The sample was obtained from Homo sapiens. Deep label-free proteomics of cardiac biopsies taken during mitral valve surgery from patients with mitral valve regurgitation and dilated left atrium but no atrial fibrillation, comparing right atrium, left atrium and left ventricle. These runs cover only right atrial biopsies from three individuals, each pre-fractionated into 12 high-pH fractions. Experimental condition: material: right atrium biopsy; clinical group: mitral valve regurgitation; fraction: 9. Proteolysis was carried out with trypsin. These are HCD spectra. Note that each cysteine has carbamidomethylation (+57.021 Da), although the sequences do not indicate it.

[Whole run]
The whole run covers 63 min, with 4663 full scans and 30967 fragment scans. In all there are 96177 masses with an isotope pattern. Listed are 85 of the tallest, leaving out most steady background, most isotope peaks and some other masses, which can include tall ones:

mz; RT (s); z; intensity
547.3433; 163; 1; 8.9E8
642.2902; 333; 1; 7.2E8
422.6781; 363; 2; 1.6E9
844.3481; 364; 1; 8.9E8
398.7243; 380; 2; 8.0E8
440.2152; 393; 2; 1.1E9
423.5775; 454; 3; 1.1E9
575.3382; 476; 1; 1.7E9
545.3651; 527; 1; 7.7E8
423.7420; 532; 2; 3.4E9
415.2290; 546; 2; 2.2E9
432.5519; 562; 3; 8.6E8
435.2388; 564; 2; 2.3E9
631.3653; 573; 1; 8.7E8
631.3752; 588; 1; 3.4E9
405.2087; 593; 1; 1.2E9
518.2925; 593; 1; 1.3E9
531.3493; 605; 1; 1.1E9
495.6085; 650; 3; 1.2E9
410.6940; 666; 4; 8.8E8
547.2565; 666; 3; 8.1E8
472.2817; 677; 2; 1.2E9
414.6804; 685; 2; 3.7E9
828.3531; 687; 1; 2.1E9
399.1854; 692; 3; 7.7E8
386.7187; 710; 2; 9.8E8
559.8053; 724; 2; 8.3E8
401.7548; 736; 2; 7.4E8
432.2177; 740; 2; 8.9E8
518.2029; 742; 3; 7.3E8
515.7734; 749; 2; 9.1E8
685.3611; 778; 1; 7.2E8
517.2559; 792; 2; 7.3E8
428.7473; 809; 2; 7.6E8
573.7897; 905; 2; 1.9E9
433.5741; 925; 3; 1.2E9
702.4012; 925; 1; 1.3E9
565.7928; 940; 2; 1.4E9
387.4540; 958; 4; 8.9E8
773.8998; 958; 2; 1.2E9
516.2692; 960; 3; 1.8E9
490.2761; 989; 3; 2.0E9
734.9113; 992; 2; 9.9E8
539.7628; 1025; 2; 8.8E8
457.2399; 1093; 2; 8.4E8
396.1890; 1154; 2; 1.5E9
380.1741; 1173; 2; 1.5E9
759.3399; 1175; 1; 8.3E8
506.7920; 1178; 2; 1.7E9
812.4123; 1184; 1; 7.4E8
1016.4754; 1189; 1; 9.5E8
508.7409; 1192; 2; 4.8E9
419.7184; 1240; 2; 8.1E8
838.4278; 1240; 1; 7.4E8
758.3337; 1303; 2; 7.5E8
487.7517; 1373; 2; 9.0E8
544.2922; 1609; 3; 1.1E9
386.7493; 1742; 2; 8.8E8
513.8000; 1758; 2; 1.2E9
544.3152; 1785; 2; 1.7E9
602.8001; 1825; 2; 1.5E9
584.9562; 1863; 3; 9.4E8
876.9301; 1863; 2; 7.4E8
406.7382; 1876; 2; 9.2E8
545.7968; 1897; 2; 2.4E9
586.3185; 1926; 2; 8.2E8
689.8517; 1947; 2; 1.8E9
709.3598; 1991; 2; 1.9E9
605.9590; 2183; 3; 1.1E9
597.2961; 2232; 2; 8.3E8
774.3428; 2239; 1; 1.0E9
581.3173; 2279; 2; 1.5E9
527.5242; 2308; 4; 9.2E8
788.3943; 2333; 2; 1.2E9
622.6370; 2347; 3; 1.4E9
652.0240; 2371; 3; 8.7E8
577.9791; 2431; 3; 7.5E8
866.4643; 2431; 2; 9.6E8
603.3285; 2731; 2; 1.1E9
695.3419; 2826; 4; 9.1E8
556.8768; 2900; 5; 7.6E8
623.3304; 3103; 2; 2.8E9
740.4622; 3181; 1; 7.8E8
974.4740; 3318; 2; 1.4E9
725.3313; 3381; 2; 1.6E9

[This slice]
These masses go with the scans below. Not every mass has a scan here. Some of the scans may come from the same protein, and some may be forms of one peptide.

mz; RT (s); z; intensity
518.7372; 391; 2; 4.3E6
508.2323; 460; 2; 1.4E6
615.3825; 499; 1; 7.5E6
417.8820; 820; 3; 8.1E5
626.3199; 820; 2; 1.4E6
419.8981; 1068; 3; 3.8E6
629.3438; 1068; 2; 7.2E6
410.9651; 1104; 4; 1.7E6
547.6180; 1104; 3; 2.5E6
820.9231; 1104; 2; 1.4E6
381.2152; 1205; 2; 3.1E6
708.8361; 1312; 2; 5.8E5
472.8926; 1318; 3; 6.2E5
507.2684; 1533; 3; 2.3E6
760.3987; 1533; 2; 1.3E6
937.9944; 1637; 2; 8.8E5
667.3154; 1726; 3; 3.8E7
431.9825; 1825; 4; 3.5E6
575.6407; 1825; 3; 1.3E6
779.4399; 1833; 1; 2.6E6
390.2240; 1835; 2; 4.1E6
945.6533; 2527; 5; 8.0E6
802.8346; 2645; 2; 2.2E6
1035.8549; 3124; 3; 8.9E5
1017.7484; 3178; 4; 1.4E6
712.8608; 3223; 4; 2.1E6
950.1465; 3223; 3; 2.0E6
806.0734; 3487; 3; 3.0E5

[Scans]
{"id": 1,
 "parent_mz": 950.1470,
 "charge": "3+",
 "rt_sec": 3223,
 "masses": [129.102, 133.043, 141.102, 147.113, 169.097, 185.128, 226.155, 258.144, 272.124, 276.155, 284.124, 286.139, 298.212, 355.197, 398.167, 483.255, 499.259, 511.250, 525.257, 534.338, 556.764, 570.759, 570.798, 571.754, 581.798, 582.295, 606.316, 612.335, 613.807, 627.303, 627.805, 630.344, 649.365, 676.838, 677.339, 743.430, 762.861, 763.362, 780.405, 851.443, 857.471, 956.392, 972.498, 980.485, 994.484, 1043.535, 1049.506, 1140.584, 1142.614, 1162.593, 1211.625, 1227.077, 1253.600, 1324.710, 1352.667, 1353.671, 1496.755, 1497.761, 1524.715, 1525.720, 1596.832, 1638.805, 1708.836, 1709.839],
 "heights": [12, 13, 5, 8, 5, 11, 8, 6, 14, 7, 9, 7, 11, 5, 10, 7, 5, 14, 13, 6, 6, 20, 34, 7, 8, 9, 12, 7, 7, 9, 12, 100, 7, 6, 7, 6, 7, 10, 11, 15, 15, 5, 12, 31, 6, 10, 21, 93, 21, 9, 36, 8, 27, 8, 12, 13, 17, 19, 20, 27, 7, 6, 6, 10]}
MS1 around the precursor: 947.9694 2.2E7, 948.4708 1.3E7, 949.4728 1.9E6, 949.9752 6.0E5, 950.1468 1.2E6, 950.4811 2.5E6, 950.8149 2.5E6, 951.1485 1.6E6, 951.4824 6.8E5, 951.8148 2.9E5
Best candidate: LALVHDMAECIVGDIAPADNIPKEEK (very strong, 99%)
Source protein: 5'-deoxynucleotidase HDDC2 (HDDC2, Q7Z4H3)
Fragment annotation: 129.102 = y1-H2O; 133.043 = immonium C(cam); 141.102 = internal AP-CO; 147.113 = y1; 169.097 = internal AP; 185.128 = b2; 226.155 = internal PK; 258.144 = y2-H2O; 272.124 = internal VGD; 276.155 = y2; 284.124 = internal PAD; 286.139 = internal GDI; 298.212 = b3; 355.197 = internal PKE; 398.167 = internal PADN; 511.250 = internal PADNI; 534.338 = b5; 570.759 = b10^2; 570.798 = y10^2; 606.316 = y11^2; 612.335 = y5-H2O; 627.303 = b11^2; 627.805 = b11^2 iso1; 630.344 = y5; 649.365 = b6; 676.838 = b12^2; 677.339 = b12^2 iso1; 743.430 = y6; 762.861 = b14^2; 763.362 = b14^2 iso1; 780.405 = b7; 851.443 = b8; 857.471 = y7; 972.498 = y8; 980.485 = b9; 1043.535 = y9; 1140.584 = y10; 1211.625 = y11; 1253.600 = b11; 1324.710 = y12; 1352.667 = b12; 1353.671 = b12 iso1; 1496.755 = y14; 1497.761 = y14 iso1; 1524.715 = b14; 1525.720 = b14 iso1; 1708.836 = b16; 1709.839 = b16 iso1

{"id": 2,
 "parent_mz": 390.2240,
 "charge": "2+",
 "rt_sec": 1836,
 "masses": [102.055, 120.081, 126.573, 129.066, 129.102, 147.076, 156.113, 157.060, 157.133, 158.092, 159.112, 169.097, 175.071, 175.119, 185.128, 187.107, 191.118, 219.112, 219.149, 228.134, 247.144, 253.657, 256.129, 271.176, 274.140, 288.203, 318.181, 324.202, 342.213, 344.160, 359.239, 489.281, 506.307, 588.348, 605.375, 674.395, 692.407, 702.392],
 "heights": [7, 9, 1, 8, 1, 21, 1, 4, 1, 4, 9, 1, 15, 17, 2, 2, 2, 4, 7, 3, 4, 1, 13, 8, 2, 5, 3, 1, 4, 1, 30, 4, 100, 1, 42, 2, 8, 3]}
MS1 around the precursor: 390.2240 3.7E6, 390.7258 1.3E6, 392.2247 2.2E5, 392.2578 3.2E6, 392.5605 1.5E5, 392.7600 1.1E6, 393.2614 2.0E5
Best candidate: SSVFALR (very strong, 99%)
Source protein: NADH dehydrogenase (ubiquinone) complex I, assembly factor 6 (NDUFAF6, Q330K2)
Fragment annotation: 120.081 = immonium F; 147.076 = a2; 157.060 = b2-H2O; 157.133 = internal AL-CO; 158.092 = y1-NH3; 159.112 = internal SV-CO; 169.097 = internal SV-H2O; 175.071 = b2; 175.119 = y1; 185.128 = internal AL; 187.107 = internal SV; 191.118 = internal FA-CO; 219.112 = internal FA; 219.149 = internal VF-CO; 247.144 = internal VF; 253.657 = y4^2; 256.129 = b3-H2O; 271.176 = y2-NH3; 274.140 = b3; 288.203 = y2; 318.181 = internal VFA; 342.213 = y3-NH3; 359.239 = y3; 489.281 = y4-NH3; 506.307 = y4; 588.348 = y5-NH3; 605.375 = y5; 674.395 = y6-H2O; 692.407 = y6

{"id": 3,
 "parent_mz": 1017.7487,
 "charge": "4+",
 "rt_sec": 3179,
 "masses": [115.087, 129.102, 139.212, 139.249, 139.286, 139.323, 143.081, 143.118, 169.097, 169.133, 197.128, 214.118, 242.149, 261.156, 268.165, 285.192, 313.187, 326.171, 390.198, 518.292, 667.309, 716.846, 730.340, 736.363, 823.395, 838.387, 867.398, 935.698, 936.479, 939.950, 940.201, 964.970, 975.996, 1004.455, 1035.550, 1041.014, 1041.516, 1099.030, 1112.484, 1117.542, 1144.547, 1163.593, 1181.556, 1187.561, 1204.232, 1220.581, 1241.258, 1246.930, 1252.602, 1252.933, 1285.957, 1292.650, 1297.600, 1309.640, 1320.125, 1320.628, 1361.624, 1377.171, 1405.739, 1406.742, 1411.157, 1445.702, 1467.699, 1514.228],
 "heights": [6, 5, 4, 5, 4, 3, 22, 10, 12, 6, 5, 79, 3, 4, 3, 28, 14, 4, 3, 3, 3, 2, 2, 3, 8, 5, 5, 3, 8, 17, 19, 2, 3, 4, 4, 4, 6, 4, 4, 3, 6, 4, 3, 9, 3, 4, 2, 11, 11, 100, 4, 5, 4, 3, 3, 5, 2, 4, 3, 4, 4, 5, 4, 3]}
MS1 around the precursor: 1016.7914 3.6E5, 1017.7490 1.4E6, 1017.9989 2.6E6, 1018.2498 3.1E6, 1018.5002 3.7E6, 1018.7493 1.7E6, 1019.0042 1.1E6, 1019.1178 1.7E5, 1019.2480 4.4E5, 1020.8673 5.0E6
Best candidate: AAAVPVEFQEHHLSEVQN(+0.98)MASEEKLEQVLSSMKENK (weak, 50%); else AAAVPVEFQEHHLSEVQ(+0.98)NMASEEKLEQVLSSMKENK (very weak, 25%); else other (very weak, 25%)
Source protein: Isocitrate dehydrogenase [NAD] subunit beta, mitochondrial (IDH3B, O43837), if the peptide is right
Fragment annotation (top candidate): 115.087 = a2; 129.102 = y1-H2O; 143.081 = b2; 214.118 = b3; 242.149 = internal AAV; 261.156 = y2; 268.165 = internal AVP; 285.192 = a4; 313.187 = b4; 326.171 = internal PVE; 390.198 = y3; 518.292 = y4; 730.340 = internal PVEFQE; 736.363 = y6; 823.395 = y7; 936.479 = y8; 1035.550 = y9; 1041.014 = y18^2; 1041.516 = y18^2 iso1; 1252.602 = y32^3; 1292.650 = y11; 1320.125 = y23^2; 1320.628 = y23^2 iso1; 1405.739 = y12; 1406.742 = y12 iso1

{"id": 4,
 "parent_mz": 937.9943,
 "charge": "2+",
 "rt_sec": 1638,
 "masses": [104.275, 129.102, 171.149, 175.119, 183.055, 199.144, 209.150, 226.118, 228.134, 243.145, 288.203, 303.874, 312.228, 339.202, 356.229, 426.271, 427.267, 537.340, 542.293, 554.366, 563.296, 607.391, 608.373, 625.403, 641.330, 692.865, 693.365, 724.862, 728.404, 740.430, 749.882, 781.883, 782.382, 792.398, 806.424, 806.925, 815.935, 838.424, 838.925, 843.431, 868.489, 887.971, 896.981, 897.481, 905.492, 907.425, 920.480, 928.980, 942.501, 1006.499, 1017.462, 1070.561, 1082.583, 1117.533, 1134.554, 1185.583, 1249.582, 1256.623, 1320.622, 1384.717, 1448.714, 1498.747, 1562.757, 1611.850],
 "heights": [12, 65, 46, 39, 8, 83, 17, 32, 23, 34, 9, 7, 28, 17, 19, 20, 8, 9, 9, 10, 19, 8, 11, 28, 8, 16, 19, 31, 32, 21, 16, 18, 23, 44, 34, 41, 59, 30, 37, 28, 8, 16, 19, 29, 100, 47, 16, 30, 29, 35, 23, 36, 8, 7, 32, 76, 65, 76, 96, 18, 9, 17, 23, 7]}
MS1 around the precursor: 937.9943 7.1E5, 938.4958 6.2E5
Best candidate: VVLNKADQVDTQQLM(+15.99)R as its M+1 isotope (very strong, 99%)
Source protein: EH domain-containing protein 4 (EHD4, Q9H223)
Fragment annotation: 171.149 = a2; 175.119 = y1; 199.144 = b2; 228.134 = internal LN; 243.145 = internal NK; 312.228 = b3; 356.229 = internal LNK; 426.271 = b4; 427.267 = internal LNKA; 537.340 = b5-NH3; 554.366 = b5; 563.296 = y4; 607.391 = b6-H2O; 608.373 = b6-NH3; 625.403 = b6; 692.865 = y12-CH4SO^2; 693.365 = y12-CH4SO^2 iso1; 724.862 = y12^2; 728.404 = y6-CH4SO; 740.430 = b7; 749.882 = y13-CH4SO^2; 781.883 = y13^2; 782.382 = y13^2 iso1; 792.398 = y6; 806.424 = y14-CH4SO^2; 806.925 = y14-CH4SO^2 iso1; 838.424 = y14^2; 838.925 = y14^2 iso1; 843.431 = y7-CH4SO; 868.489 = b8; 905.492 = prec-CH4SO^2; 907.425 = y7; 928.980 = prec-NH3^2; 942.501 = y8-CH4SO; 1006.499 = y8; 1070.561 = y9-CH4SO; 1082.583 = b10; 1117.533 = y9-NH3; 1134.554 = y9; 1185.583 = y10-CH4SO; 1249.582 = y10; 1256.623 = y11-CH4SO; 1320.622 = y11; 1384.717 = y12-CH4SO; 1448.714 = y12; 1562.757 = y13; 1611.850 = y14-CH4SO

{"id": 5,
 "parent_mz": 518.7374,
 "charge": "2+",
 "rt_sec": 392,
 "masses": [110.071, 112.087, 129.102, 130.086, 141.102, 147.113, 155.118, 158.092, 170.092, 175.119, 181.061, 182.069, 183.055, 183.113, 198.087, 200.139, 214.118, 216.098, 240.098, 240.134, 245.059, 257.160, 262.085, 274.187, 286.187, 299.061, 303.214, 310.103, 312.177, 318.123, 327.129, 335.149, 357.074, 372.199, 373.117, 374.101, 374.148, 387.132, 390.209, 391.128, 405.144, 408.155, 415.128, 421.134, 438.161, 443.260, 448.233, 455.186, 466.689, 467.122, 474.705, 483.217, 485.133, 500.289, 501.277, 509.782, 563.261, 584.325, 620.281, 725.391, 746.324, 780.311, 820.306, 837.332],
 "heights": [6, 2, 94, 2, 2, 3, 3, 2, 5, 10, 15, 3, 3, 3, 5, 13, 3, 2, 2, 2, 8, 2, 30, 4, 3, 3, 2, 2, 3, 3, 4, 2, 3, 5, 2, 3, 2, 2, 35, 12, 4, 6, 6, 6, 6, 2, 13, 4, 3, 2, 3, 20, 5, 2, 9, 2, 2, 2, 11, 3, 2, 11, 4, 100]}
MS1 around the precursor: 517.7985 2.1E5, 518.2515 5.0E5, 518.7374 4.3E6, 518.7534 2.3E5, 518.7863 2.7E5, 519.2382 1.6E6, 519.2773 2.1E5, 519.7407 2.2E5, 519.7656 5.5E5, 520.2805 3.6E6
Best candidate: AKGCGDLCR (very strong, 99%)
Source protein: Ribonuclease inhibitor (RNH1, P13489)
Fragment annotation: 112.087 = immonium R-NH3; 158.092 = y1-NH3; 175.119 = y1; 183.113 = b2-NH3; 200.139 = b2; 240.134 = b3-NH3; 257.160 = b3; 318.123 = y2-NH3; 335.149 = y2; 448.233 = y3; 474.705 = y8-NH3^2; 483.217 = y8^2; 563.261 = y4; 620.281 = y5; 780.311 = y6; 820.306 = y7-NH3; 837.332 = y7

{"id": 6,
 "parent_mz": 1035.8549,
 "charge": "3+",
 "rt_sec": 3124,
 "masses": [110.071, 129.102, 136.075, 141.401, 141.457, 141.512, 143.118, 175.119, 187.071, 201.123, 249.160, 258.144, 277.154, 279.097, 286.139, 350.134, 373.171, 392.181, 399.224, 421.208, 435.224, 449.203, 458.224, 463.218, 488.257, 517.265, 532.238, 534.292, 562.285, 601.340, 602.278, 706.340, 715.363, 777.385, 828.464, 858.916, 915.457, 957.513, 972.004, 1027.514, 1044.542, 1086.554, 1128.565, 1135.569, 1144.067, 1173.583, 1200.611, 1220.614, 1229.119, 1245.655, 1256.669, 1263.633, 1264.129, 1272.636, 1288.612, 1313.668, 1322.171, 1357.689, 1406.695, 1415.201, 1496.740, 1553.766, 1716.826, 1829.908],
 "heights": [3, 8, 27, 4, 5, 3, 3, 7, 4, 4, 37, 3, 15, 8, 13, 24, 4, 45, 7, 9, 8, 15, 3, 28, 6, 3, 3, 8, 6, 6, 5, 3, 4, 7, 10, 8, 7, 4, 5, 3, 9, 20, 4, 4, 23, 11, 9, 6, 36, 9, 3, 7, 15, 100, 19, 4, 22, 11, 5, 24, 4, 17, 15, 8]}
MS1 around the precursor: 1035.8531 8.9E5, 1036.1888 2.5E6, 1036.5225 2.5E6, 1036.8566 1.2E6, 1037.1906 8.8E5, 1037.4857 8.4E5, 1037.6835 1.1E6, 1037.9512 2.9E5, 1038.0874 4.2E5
Best candidate: IYDAVSGIDTQIIYHKDESENLLNQAR (very strong, 99%)
Source protein: Laminin subunit alpha-4 (LAMA4, Q16363)
Fragment annotation: 110.071 = immonium H; 136.075 = immonium Y; 175.119 = y1; 187.071 = internal DA; 249.160 = a2; 258.144 = internal AVS; 277.154 = b2; 279.097 = internal YD; 286.139 = internal DAV; 350.134 = internal YDA; 373.171 = internal KDE; 392.181 = b3; 435.224 = a4; 449.203 = internal YDAV; 458.224 = internal IDTQ; 463.218 = b4; 488.257 = y4; 534.292 = a5; 562.285 = b5; 601.340 = y5; 706.340 = b7; 777.385 = y13^2; 828.464 = y7; 858.916 = y14^2; 915.457 = y15^2; 957.513 = y8; 972.004 = y16^2; 1027.514 = y9-NH3; 1044.542 = y9; 1086.554 = y18^2; 1144.067 = y19^2; 1173.583 = y10; 1200.611 = y20^2; 1220.614 = y21-NH3^2; 1229.119 = y21^2; 1263.633 = y22-H2O^2; 1264.129 = y22-NH3^2; 1272.636 = y22^2; 1288.612 = y11; 1313.668 = y23-NH3^2; 1322.171 = y23^2; 1357.689 = y24^2; 1406.695 = y25-NH3^2; 1415.201 = y25^2; 1496.740 = y26^2; 1553.766 = y13; 1716.826 = y14; 1829.908 = y15

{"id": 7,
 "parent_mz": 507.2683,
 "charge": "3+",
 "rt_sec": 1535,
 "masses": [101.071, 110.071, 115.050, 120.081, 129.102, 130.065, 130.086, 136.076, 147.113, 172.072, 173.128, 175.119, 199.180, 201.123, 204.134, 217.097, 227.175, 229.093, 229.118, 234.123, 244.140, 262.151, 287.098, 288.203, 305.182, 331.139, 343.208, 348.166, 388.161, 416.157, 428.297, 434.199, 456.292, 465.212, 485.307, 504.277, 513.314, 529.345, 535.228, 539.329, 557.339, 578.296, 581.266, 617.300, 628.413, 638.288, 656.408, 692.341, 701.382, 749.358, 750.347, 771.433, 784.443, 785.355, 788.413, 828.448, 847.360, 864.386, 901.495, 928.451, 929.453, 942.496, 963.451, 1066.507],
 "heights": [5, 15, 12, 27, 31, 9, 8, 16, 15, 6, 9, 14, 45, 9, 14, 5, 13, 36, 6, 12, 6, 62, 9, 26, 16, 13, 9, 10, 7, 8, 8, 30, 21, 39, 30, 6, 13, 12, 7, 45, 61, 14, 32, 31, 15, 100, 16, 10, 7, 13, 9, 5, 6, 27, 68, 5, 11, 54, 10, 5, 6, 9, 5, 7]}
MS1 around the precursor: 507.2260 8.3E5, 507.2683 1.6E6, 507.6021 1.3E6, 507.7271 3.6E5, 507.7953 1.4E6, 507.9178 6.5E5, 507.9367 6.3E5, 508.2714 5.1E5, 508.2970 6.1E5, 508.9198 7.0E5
Best candidate: SRVITVDGNICTGK (very strong, 99%)
Source protein: NADH dehydrogenase [ubiquinone] 1 alpha subcomplex subunit 10, mitochondrial (NDUFA10, O95299)
Fragment annotation: 129.102 = y1-H2O; 130.086 = y1-NH3; 147.113 = y1; 204.134 = y2; 244.140 = b2; 287.098 = internal DGN; 305.182 = y3; 343.208 = b3; 428.297 = a4; 456.292 = b4; 465.212 = y4; 529.345 = a5; 539.329 = b5-H2O; 557.339 = b5; 578.296 = y5; 628.413 = a6; 656.408 = b6; 692.341 = y6; 749.358 = y7; 771.433 = b7; 828.448 = b8; 847.360 = y8-NH3; 864.386 = y8; 942.496 = b9; 963.451 = y9
Probably co-isolated: LLSTDPVAAK, charge 2, m/z 507.80; its peaks: 227.175 = b2; 485.307 = y5; 701.382 = y7; 788.413 = y8; 901.495 = y9

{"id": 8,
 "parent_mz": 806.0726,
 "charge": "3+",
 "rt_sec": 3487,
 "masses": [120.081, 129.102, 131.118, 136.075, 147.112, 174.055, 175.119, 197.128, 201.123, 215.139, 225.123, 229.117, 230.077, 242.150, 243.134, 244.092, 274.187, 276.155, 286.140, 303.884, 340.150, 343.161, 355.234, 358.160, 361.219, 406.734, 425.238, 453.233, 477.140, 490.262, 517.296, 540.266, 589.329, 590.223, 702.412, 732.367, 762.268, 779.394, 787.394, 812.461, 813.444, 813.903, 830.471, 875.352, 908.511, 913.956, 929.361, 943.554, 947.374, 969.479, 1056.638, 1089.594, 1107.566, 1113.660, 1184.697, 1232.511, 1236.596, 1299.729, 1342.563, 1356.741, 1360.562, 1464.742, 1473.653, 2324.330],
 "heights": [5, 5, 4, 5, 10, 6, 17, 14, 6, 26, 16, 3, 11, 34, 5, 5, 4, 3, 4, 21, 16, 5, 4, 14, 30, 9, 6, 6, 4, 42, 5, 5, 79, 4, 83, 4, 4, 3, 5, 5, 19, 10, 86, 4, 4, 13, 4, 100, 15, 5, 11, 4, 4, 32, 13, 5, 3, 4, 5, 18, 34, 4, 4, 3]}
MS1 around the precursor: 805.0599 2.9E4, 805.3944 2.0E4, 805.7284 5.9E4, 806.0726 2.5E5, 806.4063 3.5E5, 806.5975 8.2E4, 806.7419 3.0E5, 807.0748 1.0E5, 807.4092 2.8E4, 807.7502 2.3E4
Best candidate: ELDLSN(+0.98)NCLGDAGILQLVESVR (weak, 55%); else ELDLSNN(+0.98)CLGDAGILQLVESVR (weak, 45%)
Source protein: Ribonuclease inhibitor (RNH1, P13489)
Fragment annotation (top candidate): 175.119 = y1; 201.123 = internal LS; 215.139 = a2; 225.123 = b2-H2O; 229.117 = internal LD; 230.077 = internal N(+0.98)N; 242.150 = internal LQ; 243.134 = b2; 244.092 = internal GDA; 274.187 = y2; 286.140 = internal LGD; 340.150 = b3-H2O; 355.234 = internal ILQ; 358.160 = b3; 361.219 = y3; 406.734 = y7-H2O^2; 453.233 = b4-H2O; 477.140 = internal SN(+0.98)NC; 490.262 = y4; 540.266 = b5-H2O; 589.329 = y5; 702.412 = y6; 812.461 = y7-H2O; 813.444 = y7-NH3; 830.471 = y7; 929.361 = b8-H2O; 943.554 = y8; 947.374 = b8; 1056.638 = y9; 1113.660 = y10; 1184.697 = y11; 1232.511 = b11; 1299.729 = y12; 1342.563 = b13-H2O; 1356.741 = y13; 1360.562 = b13; 1473.653 = b14

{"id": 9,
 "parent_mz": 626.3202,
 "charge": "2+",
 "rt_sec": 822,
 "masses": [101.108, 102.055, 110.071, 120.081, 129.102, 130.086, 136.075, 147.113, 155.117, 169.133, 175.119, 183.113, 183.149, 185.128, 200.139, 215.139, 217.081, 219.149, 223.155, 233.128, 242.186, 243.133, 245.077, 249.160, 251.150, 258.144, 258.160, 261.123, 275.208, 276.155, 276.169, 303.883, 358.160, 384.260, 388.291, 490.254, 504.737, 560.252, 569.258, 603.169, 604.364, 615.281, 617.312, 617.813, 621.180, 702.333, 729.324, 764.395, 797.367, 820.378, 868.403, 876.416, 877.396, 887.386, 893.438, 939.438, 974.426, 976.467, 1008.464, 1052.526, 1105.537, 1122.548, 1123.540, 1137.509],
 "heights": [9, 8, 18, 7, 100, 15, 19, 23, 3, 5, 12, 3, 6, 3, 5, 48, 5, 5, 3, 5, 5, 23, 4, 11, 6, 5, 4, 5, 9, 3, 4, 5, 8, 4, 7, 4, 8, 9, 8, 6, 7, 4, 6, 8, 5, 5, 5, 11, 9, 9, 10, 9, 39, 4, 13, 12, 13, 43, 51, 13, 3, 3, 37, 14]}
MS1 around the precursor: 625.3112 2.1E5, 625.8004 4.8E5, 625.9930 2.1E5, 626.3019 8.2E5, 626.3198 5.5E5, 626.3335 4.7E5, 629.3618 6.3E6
Best candidate: KFVGGSGQ(+0.98)VSER (strong, 95%)
Source protein: Amine oxidase [flavin-containing] B (MAOB, P27338) (or a close relative)
Fragment annotation: 101.108 = a1; 102.055 = immonium E; 120.081 = immonium F; 175.119 = y1; 258.160 = b2-H2O; 276.169 = b2; 490.254 = y4; 617.312 = prec-H2O^2; 617.813 = prec-NH3^2; 820.378 = y8; 877.396 = y9; 976.467 = y10; 1105.537 = y11-H2O; 1123.540 = y11

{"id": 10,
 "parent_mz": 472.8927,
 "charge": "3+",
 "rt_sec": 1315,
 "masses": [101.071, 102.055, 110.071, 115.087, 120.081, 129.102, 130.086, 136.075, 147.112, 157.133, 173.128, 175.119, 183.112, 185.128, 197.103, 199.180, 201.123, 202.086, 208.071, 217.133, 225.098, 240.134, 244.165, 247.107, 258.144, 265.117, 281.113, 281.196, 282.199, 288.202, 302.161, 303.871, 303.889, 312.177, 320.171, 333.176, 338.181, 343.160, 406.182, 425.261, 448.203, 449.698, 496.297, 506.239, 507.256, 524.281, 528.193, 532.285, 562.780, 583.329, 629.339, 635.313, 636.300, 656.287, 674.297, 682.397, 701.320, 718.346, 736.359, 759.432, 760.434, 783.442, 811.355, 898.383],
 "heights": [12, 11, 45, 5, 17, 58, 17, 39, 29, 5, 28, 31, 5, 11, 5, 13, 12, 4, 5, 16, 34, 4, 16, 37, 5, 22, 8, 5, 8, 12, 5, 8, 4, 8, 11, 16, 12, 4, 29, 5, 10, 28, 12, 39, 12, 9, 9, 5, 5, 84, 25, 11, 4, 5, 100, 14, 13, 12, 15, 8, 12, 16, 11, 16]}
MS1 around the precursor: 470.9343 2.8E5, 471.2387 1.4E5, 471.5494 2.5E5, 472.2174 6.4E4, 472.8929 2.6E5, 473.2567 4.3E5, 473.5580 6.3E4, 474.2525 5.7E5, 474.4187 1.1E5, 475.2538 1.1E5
Best candidate: EYILSHPEDGEK (very strong, 99%)
Source protein: Dedicator of cytokinesis protein 4 (DOCK4, Q8N1I0)
Fragment annotation: 102.055 = a1; 110.071 = immonium H; 129.102 = y1-H2O; 130.086 = y1-NH3; 136.075 = immonium Y; 147.112 = y1; 258.144 = y2-H2O; 265.117 = a2; 320.171 = internal LSH-H2O; 333.176 = y3; 338.181 = internal LSH; 406.182 = y7^2; 448.203 = y4; 449.698 = y8^2; 506.239 = y9^2; 528.193 = internal PEDGE; 562.780 = y10^2; 635.313 = y11-H2O^2; 656.287 = y6-H2O; 674.297 = y6; 811.355 = y7; 898.383 = y8

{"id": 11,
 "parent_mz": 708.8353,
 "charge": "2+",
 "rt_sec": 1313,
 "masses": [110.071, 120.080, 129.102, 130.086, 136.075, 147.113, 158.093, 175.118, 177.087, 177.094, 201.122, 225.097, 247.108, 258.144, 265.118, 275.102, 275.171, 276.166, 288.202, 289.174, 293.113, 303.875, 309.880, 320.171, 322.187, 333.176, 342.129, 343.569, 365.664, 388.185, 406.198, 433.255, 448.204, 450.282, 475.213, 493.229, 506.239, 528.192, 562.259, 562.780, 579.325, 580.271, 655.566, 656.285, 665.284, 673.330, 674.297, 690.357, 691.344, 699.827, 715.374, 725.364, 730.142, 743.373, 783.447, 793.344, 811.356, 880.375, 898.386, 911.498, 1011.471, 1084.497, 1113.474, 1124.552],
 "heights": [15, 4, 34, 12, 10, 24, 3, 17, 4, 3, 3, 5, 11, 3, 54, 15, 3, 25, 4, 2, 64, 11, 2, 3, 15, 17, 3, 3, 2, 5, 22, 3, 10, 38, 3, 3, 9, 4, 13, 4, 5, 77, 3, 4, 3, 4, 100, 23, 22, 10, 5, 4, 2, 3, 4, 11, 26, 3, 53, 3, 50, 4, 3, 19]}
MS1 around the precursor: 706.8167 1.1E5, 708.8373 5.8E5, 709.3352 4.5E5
The same neutral mass as scan 10, in a different charge state and at about the same time. The peaks in common include scan 10's y1, y3, y4, y6, y7, y8, y9^2 and y10^2.
Best candidate: EYILSHPEDGEK (very strong, 99%)
Source protein: Dedicator of cytokinesis protein 4 (DOCK4, Q8N1I0)
Fragment annotation: 110.071 = immonium H; 129.102 = y1-H2O; 130.086 = y1-NH3; 136.075 = immonium Y; 147.113 = y1; 201.122 = internal LS; 225.097 = internal SH; 258.144 = y2-H2O; 265.118 = a2; 275.102 = b2-H2O; 293.113 = b2; 333.176 = y3; 342.129 = internal PED; 388.185 = b3-H2O; 406.198 = b3; 448.204 = y4; 506.239 = y9^2; 528.192 = internal PEDGE; 562.259 = b10-H2O^2; 562.780 = y10^2; 656.285 = y6-H2O; 674.297 = y6; 699.827 = prec-H2O^2; 715.374 = a6; 725.364 = b6-H2O; 743.373 = b6; 793.344 = y7-H2O; 811.356 = y7; 880.375 = y8-H2O; 898.386 = y8; 1011.471 = y9; 1084.497 = b9; 1124.552 = y10

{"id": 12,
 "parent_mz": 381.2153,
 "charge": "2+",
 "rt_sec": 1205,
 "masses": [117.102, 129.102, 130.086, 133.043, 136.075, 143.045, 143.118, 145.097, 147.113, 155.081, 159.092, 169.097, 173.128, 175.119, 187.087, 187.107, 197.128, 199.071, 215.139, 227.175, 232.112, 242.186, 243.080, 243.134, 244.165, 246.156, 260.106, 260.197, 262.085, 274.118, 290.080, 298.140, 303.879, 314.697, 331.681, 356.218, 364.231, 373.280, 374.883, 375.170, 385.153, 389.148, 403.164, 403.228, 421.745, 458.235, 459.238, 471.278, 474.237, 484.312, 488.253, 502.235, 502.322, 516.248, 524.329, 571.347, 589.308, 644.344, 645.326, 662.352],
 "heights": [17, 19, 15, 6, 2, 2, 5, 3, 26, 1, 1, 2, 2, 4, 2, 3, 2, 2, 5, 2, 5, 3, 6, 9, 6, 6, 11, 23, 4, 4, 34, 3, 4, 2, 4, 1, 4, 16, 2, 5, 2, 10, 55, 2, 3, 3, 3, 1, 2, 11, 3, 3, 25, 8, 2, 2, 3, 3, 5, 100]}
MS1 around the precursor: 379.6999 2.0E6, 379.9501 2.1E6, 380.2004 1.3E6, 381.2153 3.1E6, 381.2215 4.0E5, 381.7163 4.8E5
Best candidate: MAGELIK (weak, 50%); else other (weak, 50%)
Source protein: Probable ATP-dependent RNA helicase DDX53 (DDX53, Q86TM3), if the peptide is right
Fragment annotation: 129.102 = y1-H2O; 130.086 = y1-NH3; 147.113 = y1; 232.112 = a3; 242.186 = y2-H2O; 260.106 = b3; 260.197 = y2; 356.218 = internal ELI; 373.280 = y3; 389.148 = b4; 474.237 = a5; 484.312 = y4-H2O; 502.235 = b5; 502.322 = y4

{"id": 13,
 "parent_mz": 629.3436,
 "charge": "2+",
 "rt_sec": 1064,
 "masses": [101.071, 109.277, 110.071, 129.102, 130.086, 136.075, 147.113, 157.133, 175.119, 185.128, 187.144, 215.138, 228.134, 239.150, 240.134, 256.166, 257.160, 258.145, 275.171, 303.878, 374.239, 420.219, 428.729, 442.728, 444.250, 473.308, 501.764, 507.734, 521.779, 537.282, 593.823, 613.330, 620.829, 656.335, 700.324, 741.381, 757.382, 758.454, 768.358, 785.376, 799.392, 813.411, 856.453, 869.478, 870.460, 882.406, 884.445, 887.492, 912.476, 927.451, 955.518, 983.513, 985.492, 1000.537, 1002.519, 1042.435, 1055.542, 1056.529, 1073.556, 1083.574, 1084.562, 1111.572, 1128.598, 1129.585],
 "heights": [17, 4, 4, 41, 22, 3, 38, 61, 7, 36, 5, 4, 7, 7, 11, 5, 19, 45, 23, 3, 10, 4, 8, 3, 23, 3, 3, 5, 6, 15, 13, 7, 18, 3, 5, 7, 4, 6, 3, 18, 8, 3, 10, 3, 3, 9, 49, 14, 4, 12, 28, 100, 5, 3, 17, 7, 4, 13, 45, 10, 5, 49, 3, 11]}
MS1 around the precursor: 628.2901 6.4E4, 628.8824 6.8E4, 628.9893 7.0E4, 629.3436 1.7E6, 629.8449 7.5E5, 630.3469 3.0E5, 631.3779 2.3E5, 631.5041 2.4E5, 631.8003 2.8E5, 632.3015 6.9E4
Best candidate: ALADEREVVQK (very strong, 99%)
Source protein: Spectrin beta chain, erythrocytic (SPTB, P11277)
Fragment annotation: 101.071 = immonium Q; 129.102 = y1-H2O; 130.086 = y1-NH3; 147.113 = y1; 157.133 = a2; 185.128 = b2; 228.134 = internal VQ; 256.166 = b3; 257.160 = y2-H2O; 258.145 = y2-NH3; 275.171 = y2; 374.239 = y3; 442.728 = b8^2; 444.250 = y7^2; 473.308 = y4; 501.764 = y8^2; 537.282 = y9^2; 593.823 = y10^2; 620.829 = prec-NH3^2; 656.335 = b6; 757.382 = a7; 758.454 = y6; 768.358 = b7-NH3; 785.376 = b7; 856.453 = a8; 869.478 = y7-H2O; 870.460 = y7-NH3; 884.445 = b8; 887.492 = y7; 955.518 = a9; 983.513 = b9; 985.492 = y8-NH3; 1002.519 = y8; 1055.542 = y9-H2O; 1056.529 = y9-NH3; 1073.556 = y9; 1083.574 = a10; 1111.572 = b10

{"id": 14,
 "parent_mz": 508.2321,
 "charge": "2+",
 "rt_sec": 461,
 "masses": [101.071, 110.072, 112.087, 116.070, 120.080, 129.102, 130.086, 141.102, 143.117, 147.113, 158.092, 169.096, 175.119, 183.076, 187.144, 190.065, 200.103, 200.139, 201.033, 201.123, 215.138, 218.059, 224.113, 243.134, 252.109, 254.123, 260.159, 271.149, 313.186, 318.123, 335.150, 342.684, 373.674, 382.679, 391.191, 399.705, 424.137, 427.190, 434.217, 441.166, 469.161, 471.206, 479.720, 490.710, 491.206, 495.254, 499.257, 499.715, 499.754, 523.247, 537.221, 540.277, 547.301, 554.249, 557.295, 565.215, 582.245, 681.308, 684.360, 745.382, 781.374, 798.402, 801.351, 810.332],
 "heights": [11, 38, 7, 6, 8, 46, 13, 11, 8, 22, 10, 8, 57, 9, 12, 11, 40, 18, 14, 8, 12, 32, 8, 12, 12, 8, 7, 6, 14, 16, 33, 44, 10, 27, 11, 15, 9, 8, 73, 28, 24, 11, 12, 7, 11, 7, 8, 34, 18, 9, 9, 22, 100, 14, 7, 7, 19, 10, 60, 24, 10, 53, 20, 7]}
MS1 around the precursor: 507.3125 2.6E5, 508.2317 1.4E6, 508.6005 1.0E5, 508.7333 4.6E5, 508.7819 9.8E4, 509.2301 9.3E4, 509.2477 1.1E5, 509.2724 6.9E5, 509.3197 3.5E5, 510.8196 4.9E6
Best candidate: GCNHLVCR (very strong, 99%)
Source protein: Synaptotagmin-like protein 4 (SYTL4, Q96C24)
Fragment annotation: 110.072 = immonium H; 112.087 = immonium R-NH3; 158.092 = y1-NH3; 175.119 = y1; 190.065 = a2; 218.059 = b2; 224.113 = internal NH-CO; 252.109 = internal NH; 318.123 = y2-NH3; 335.150 = y2; 342.684 = y5^2; 391.191 = y6-NH3^2; 399.705 = y6^2; 434.217 = y3; 441.166 = a4; 469.161 = b4; 471.206 = y7-NH3^2; 479.720 = y7^2; 499.715 = prec-NH3^2; 547.301 = y4; 554.249 = a5; 565.215 = b5-NH3; 582.245 = b5; 681.308 = b6; 684.360 = y5; 781.374 = y6-NH3; 798.402 = y6

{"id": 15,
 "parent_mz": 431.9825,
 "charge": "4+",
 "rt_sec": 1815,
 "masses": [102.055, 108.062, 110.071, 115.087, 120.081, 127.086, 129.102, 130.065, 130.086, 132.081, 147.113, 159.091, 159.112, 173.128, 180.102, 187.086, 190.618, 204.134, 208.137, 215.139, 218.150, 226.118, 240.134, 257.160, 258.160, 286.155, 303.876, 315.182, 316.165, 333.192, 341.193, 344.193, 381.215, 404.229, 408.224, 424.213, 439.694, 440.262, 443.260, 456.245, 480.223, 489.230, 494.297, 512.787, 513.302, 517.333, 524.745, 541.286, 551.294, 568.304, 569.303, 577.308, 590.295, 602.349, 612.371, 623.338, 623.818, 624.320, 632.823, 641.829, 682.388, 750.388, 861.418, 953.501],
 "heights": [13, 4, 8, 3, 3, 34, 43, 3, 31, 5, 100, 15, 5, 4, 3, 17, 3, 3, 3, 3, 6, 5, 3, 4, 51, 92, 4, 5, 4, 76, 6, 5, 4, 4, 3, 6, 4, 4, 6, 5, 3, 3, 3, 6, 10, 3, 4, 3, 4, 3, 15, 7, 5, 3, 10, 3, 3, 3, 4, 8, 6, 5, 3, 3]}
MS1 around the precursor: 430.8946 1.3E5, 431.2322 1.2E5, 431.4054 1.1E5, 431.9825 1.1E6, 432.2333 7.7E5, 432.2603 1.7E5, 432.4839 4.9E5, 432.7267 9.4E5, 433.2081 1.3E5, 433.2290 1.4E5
Best candidate: KQSVEEIVRDHWAK (very strong, 99%)
Source protein: Phosphoglucomutase-like protein 5 (PGM5, Q15124)
Fragment annotation: 102.055 = immonium E; 110.071 = immonium H; 120.081 = b2-H2O^2; 129.102 = y1-H2O; 130.086 = y1-NH3; 147.113 = y1; 159.091 = immonium W; 218.150 = y2; 240.134 = b2-NH3; 257.160 = b2; 344.193 = b3; 404.229 = y3; 443.260 = b4; 456.245 = y7^2; 512.787 = y8^2; 541.286 = y4; 568.304 = y9-H2O^2; 577.308 = y9^2; 632.823 = y10-H2O^2; 641.829 = y10^2

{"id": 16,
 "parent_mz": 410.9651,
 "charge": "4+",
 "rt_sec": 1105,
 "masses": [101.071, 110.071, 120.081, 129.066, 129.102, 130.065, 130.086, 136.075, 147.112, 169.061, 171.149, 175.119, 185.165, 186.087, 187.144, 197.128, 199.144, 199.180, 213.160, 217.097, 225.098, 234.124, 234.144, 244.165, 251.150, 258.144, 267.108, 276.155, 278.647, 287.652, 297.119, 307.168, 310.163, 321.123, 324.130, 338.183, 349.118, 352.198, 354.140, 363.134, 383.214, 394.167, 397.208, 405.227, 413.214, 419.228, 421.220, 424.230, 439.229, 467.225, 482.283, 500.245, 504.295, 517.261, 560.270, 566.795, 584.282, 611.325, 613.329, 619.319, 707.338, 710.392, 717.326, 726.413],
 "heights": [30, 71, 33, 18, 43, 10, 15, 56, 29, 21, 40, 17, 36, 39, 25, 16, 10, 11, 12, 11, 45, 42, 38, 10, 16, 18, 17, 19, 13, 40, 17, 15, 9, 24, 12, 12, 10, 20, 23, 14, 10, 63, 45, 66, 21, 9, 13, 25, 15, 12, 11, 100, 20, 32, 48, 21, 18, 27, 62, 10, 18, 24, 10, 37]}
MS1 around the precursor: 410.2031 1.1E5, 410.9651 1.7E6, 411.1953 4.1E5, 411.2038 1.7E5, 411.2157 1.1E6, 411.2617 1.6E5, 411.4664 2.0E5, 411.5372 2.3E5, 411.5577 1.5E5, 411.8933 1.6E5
Best candidate: TIHSYQGQIISHEK (very strong, 99%)
Source protein: Melanoma inhibitory activity protein 2 (MIA2, Q96PC5)
Fragment annotation: 101.071 = immonium Q; 110.071 = immonium H; 129.102 = y1-H2O; 130.086 = y1-NH3; 136.075 = immonium Y; 147.112 = y1; 187.144 = a2; 197.128 = b2-H2O; 258.144 = y2-H2O; 276.155 = y2; 307.168 = y5^2; 338.183 = internal IHS; 352.198 = b3; 354.140 = internal SHE; 413.214 = y3; 419.228 = y7-NH3^2; 421.220 = b4-H2O; 439.229 = b4; 467.225 = internal ISHE; 500.245 = y4; 584.282 = b5-H2O; 613.329 = y5; 726.413 = y6

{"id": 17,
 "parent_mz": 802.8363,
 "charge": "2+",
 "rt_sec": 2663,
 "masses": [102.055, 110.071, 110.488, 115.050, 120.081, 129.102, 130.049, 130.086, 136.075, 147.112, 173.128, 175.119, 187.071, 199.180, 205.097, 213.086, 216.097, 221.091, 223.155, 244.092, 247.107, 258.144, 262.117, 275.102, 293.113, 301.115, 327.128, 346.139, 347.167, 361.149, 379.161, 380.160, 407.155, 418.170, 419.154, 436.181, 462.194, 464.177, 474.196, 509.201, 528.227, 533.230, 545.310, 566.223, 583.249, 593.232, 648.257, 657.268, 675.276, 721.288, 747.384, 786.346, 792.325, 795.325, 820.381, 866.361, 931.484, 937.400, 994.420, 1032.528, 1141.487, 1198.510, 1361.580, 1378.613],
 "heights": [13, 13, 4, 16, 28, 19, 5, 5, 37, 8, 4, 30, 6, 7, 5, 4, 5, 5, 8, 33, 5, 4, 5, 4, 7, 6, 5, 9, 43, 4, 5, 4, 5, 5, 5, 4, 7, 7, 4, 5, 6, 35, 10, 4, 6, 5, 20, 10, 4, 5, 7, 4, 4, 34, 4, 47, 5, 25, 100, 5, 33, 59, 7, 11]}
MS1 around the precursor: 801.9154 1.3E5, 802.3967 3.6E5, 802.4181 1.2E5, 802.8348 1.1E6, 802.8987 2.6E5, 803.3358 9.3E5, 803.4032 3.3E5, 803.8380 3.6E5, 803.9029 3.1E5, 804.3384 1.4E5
Best candidate: GGEYGFGAAFDADGDR (very strong, 99%)
Source protein: Phosphoglucomutase-like protein 5 (PGM5, Q15124)
Fragment annotation: 102.055 = immonium E; 115.050 = b2; 120.081 = immonium F; 136.075 = immonium Y; 175.119 = y1; 187.071 = internal GE; 205.097 = internal GF; 216.097 = a3; 221.091 = internal YG; 244.092 = b3; 262.117 = internal GFG; 275.102 = internal EY-H2O; 293.113 = internal EY; 347.167 = y3; 379.161 = a4; 407.155 = b4; 436.181 = a5; 462.194 = y4; 464.177 = b5; 533.230 = y5; 593.232 = b6-H2O; 648.257 = y6; 721.288 = b8-H2O; 792.325 = b9-H2O; 795.325 = y7; 866.361 = y8; 937.400 = y9; 994.420 = y10; 1141.487 = y11; 1198.510 = y12; 1361.580 = y13

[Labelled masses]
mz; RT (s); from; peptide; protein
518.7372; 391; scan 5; AKGCGDLCR; RNH1
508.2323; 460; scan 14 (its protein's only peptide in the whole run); GCNHLVCR; SYTL4 (rests on one peptide)
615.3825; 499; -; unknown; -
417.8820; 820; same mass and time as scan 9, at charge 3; KFVGGSGQ(+0.98)VSER; MAOB (or a close relative)
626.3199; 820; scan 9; KFVGGSGQ(+0.98)VSER; MAOB (or a close relative)
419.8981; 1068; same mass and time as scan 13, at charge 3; ALADEREVVQK; SPTB
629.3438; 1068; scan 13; ALADEREVVQK; SPTB
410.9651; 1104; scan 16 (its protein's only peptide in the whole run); TIHSYQGQIISHEK; MIA2 (rests on one peptide)
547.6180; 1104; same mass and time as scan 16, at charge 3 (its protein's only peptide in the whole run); TIHSYQGQIISHEK; MIA2 (rests on one peptide)
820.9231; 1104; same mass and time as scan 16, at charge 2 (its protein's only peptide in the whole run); TIHSYQGQIISHEK; MIA2 (rests on one peptide)
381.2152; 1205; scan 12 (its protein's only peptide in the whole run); MAGELIK (uncertain); DDX53, if the peptide is right (rests on one peptide)
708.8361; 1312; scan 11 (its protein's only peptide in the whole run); EYILSHPEDGEK; DOCK4 (rests on one peptide)
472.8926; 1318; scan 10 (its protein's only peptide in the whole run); EYILSHPEDGEK; DOCK4 (rests on one peptide)
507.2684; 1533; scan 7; SRVITVDGNICTGK; NDUFA10
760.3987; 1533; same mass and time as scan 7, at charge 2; SRVITVDGNICTGK; NDUFA10
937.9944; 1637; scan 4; VVLNKADQVDTQQLM(+15.99)R as its M+1 isotope; EHD4
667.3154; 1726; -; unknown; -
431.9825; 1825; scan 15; KQSVEEIVRDHWAK; PGM5
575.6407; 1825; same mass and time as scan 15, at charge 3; KQSVEEIVRDHWAK; PGM5
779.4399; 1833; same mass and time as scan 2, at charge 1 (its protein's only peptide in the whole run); SSVFALR; NDUFAF6 (rests on one peptide)
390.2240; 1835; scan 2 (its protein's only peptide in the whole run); SSVFALR; NDUFAF6 (rests on one peptide)
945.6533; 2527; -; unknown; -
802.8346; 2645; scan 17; GGEYGFGAAFDADGDR; PGM5
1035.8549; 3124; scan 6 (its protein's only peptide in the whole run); IYDAVSGIDTQIIYHKDESENLLNQAR; LAMA4 (rests on one peptide)
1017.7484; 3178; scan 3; AAAVPVEFQEHHLSEVQN(+0.98)MASEEKLEQVLSSMKENK (uncertain); IDH3B, if the peptide is right
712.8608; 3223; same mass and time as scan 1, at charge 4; LALVHDMAECIVGDIAPADNIPKEEK; HDDC2
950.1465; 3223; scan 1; LALVHDMAECIVGDIAPADNIPKEEK; HDDC2
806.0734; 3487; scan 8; ELDLSN(+0.98)NCLGDAGILQLVESVR (site uncertain); RNH1

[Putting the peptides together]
- Scans 5 and 8: 2 peptides of Ribonuclease inhibitor (RNH1, P13489). These scans cover residues 270-278 and 402-423 of its 461 residues.
- Scans 15 and 17: 2 peptides of Phosphoglucomutase-like protein 5 (PGM5, Q15124). These scans cover residues 283-298 and 411-424 of its 567 residues.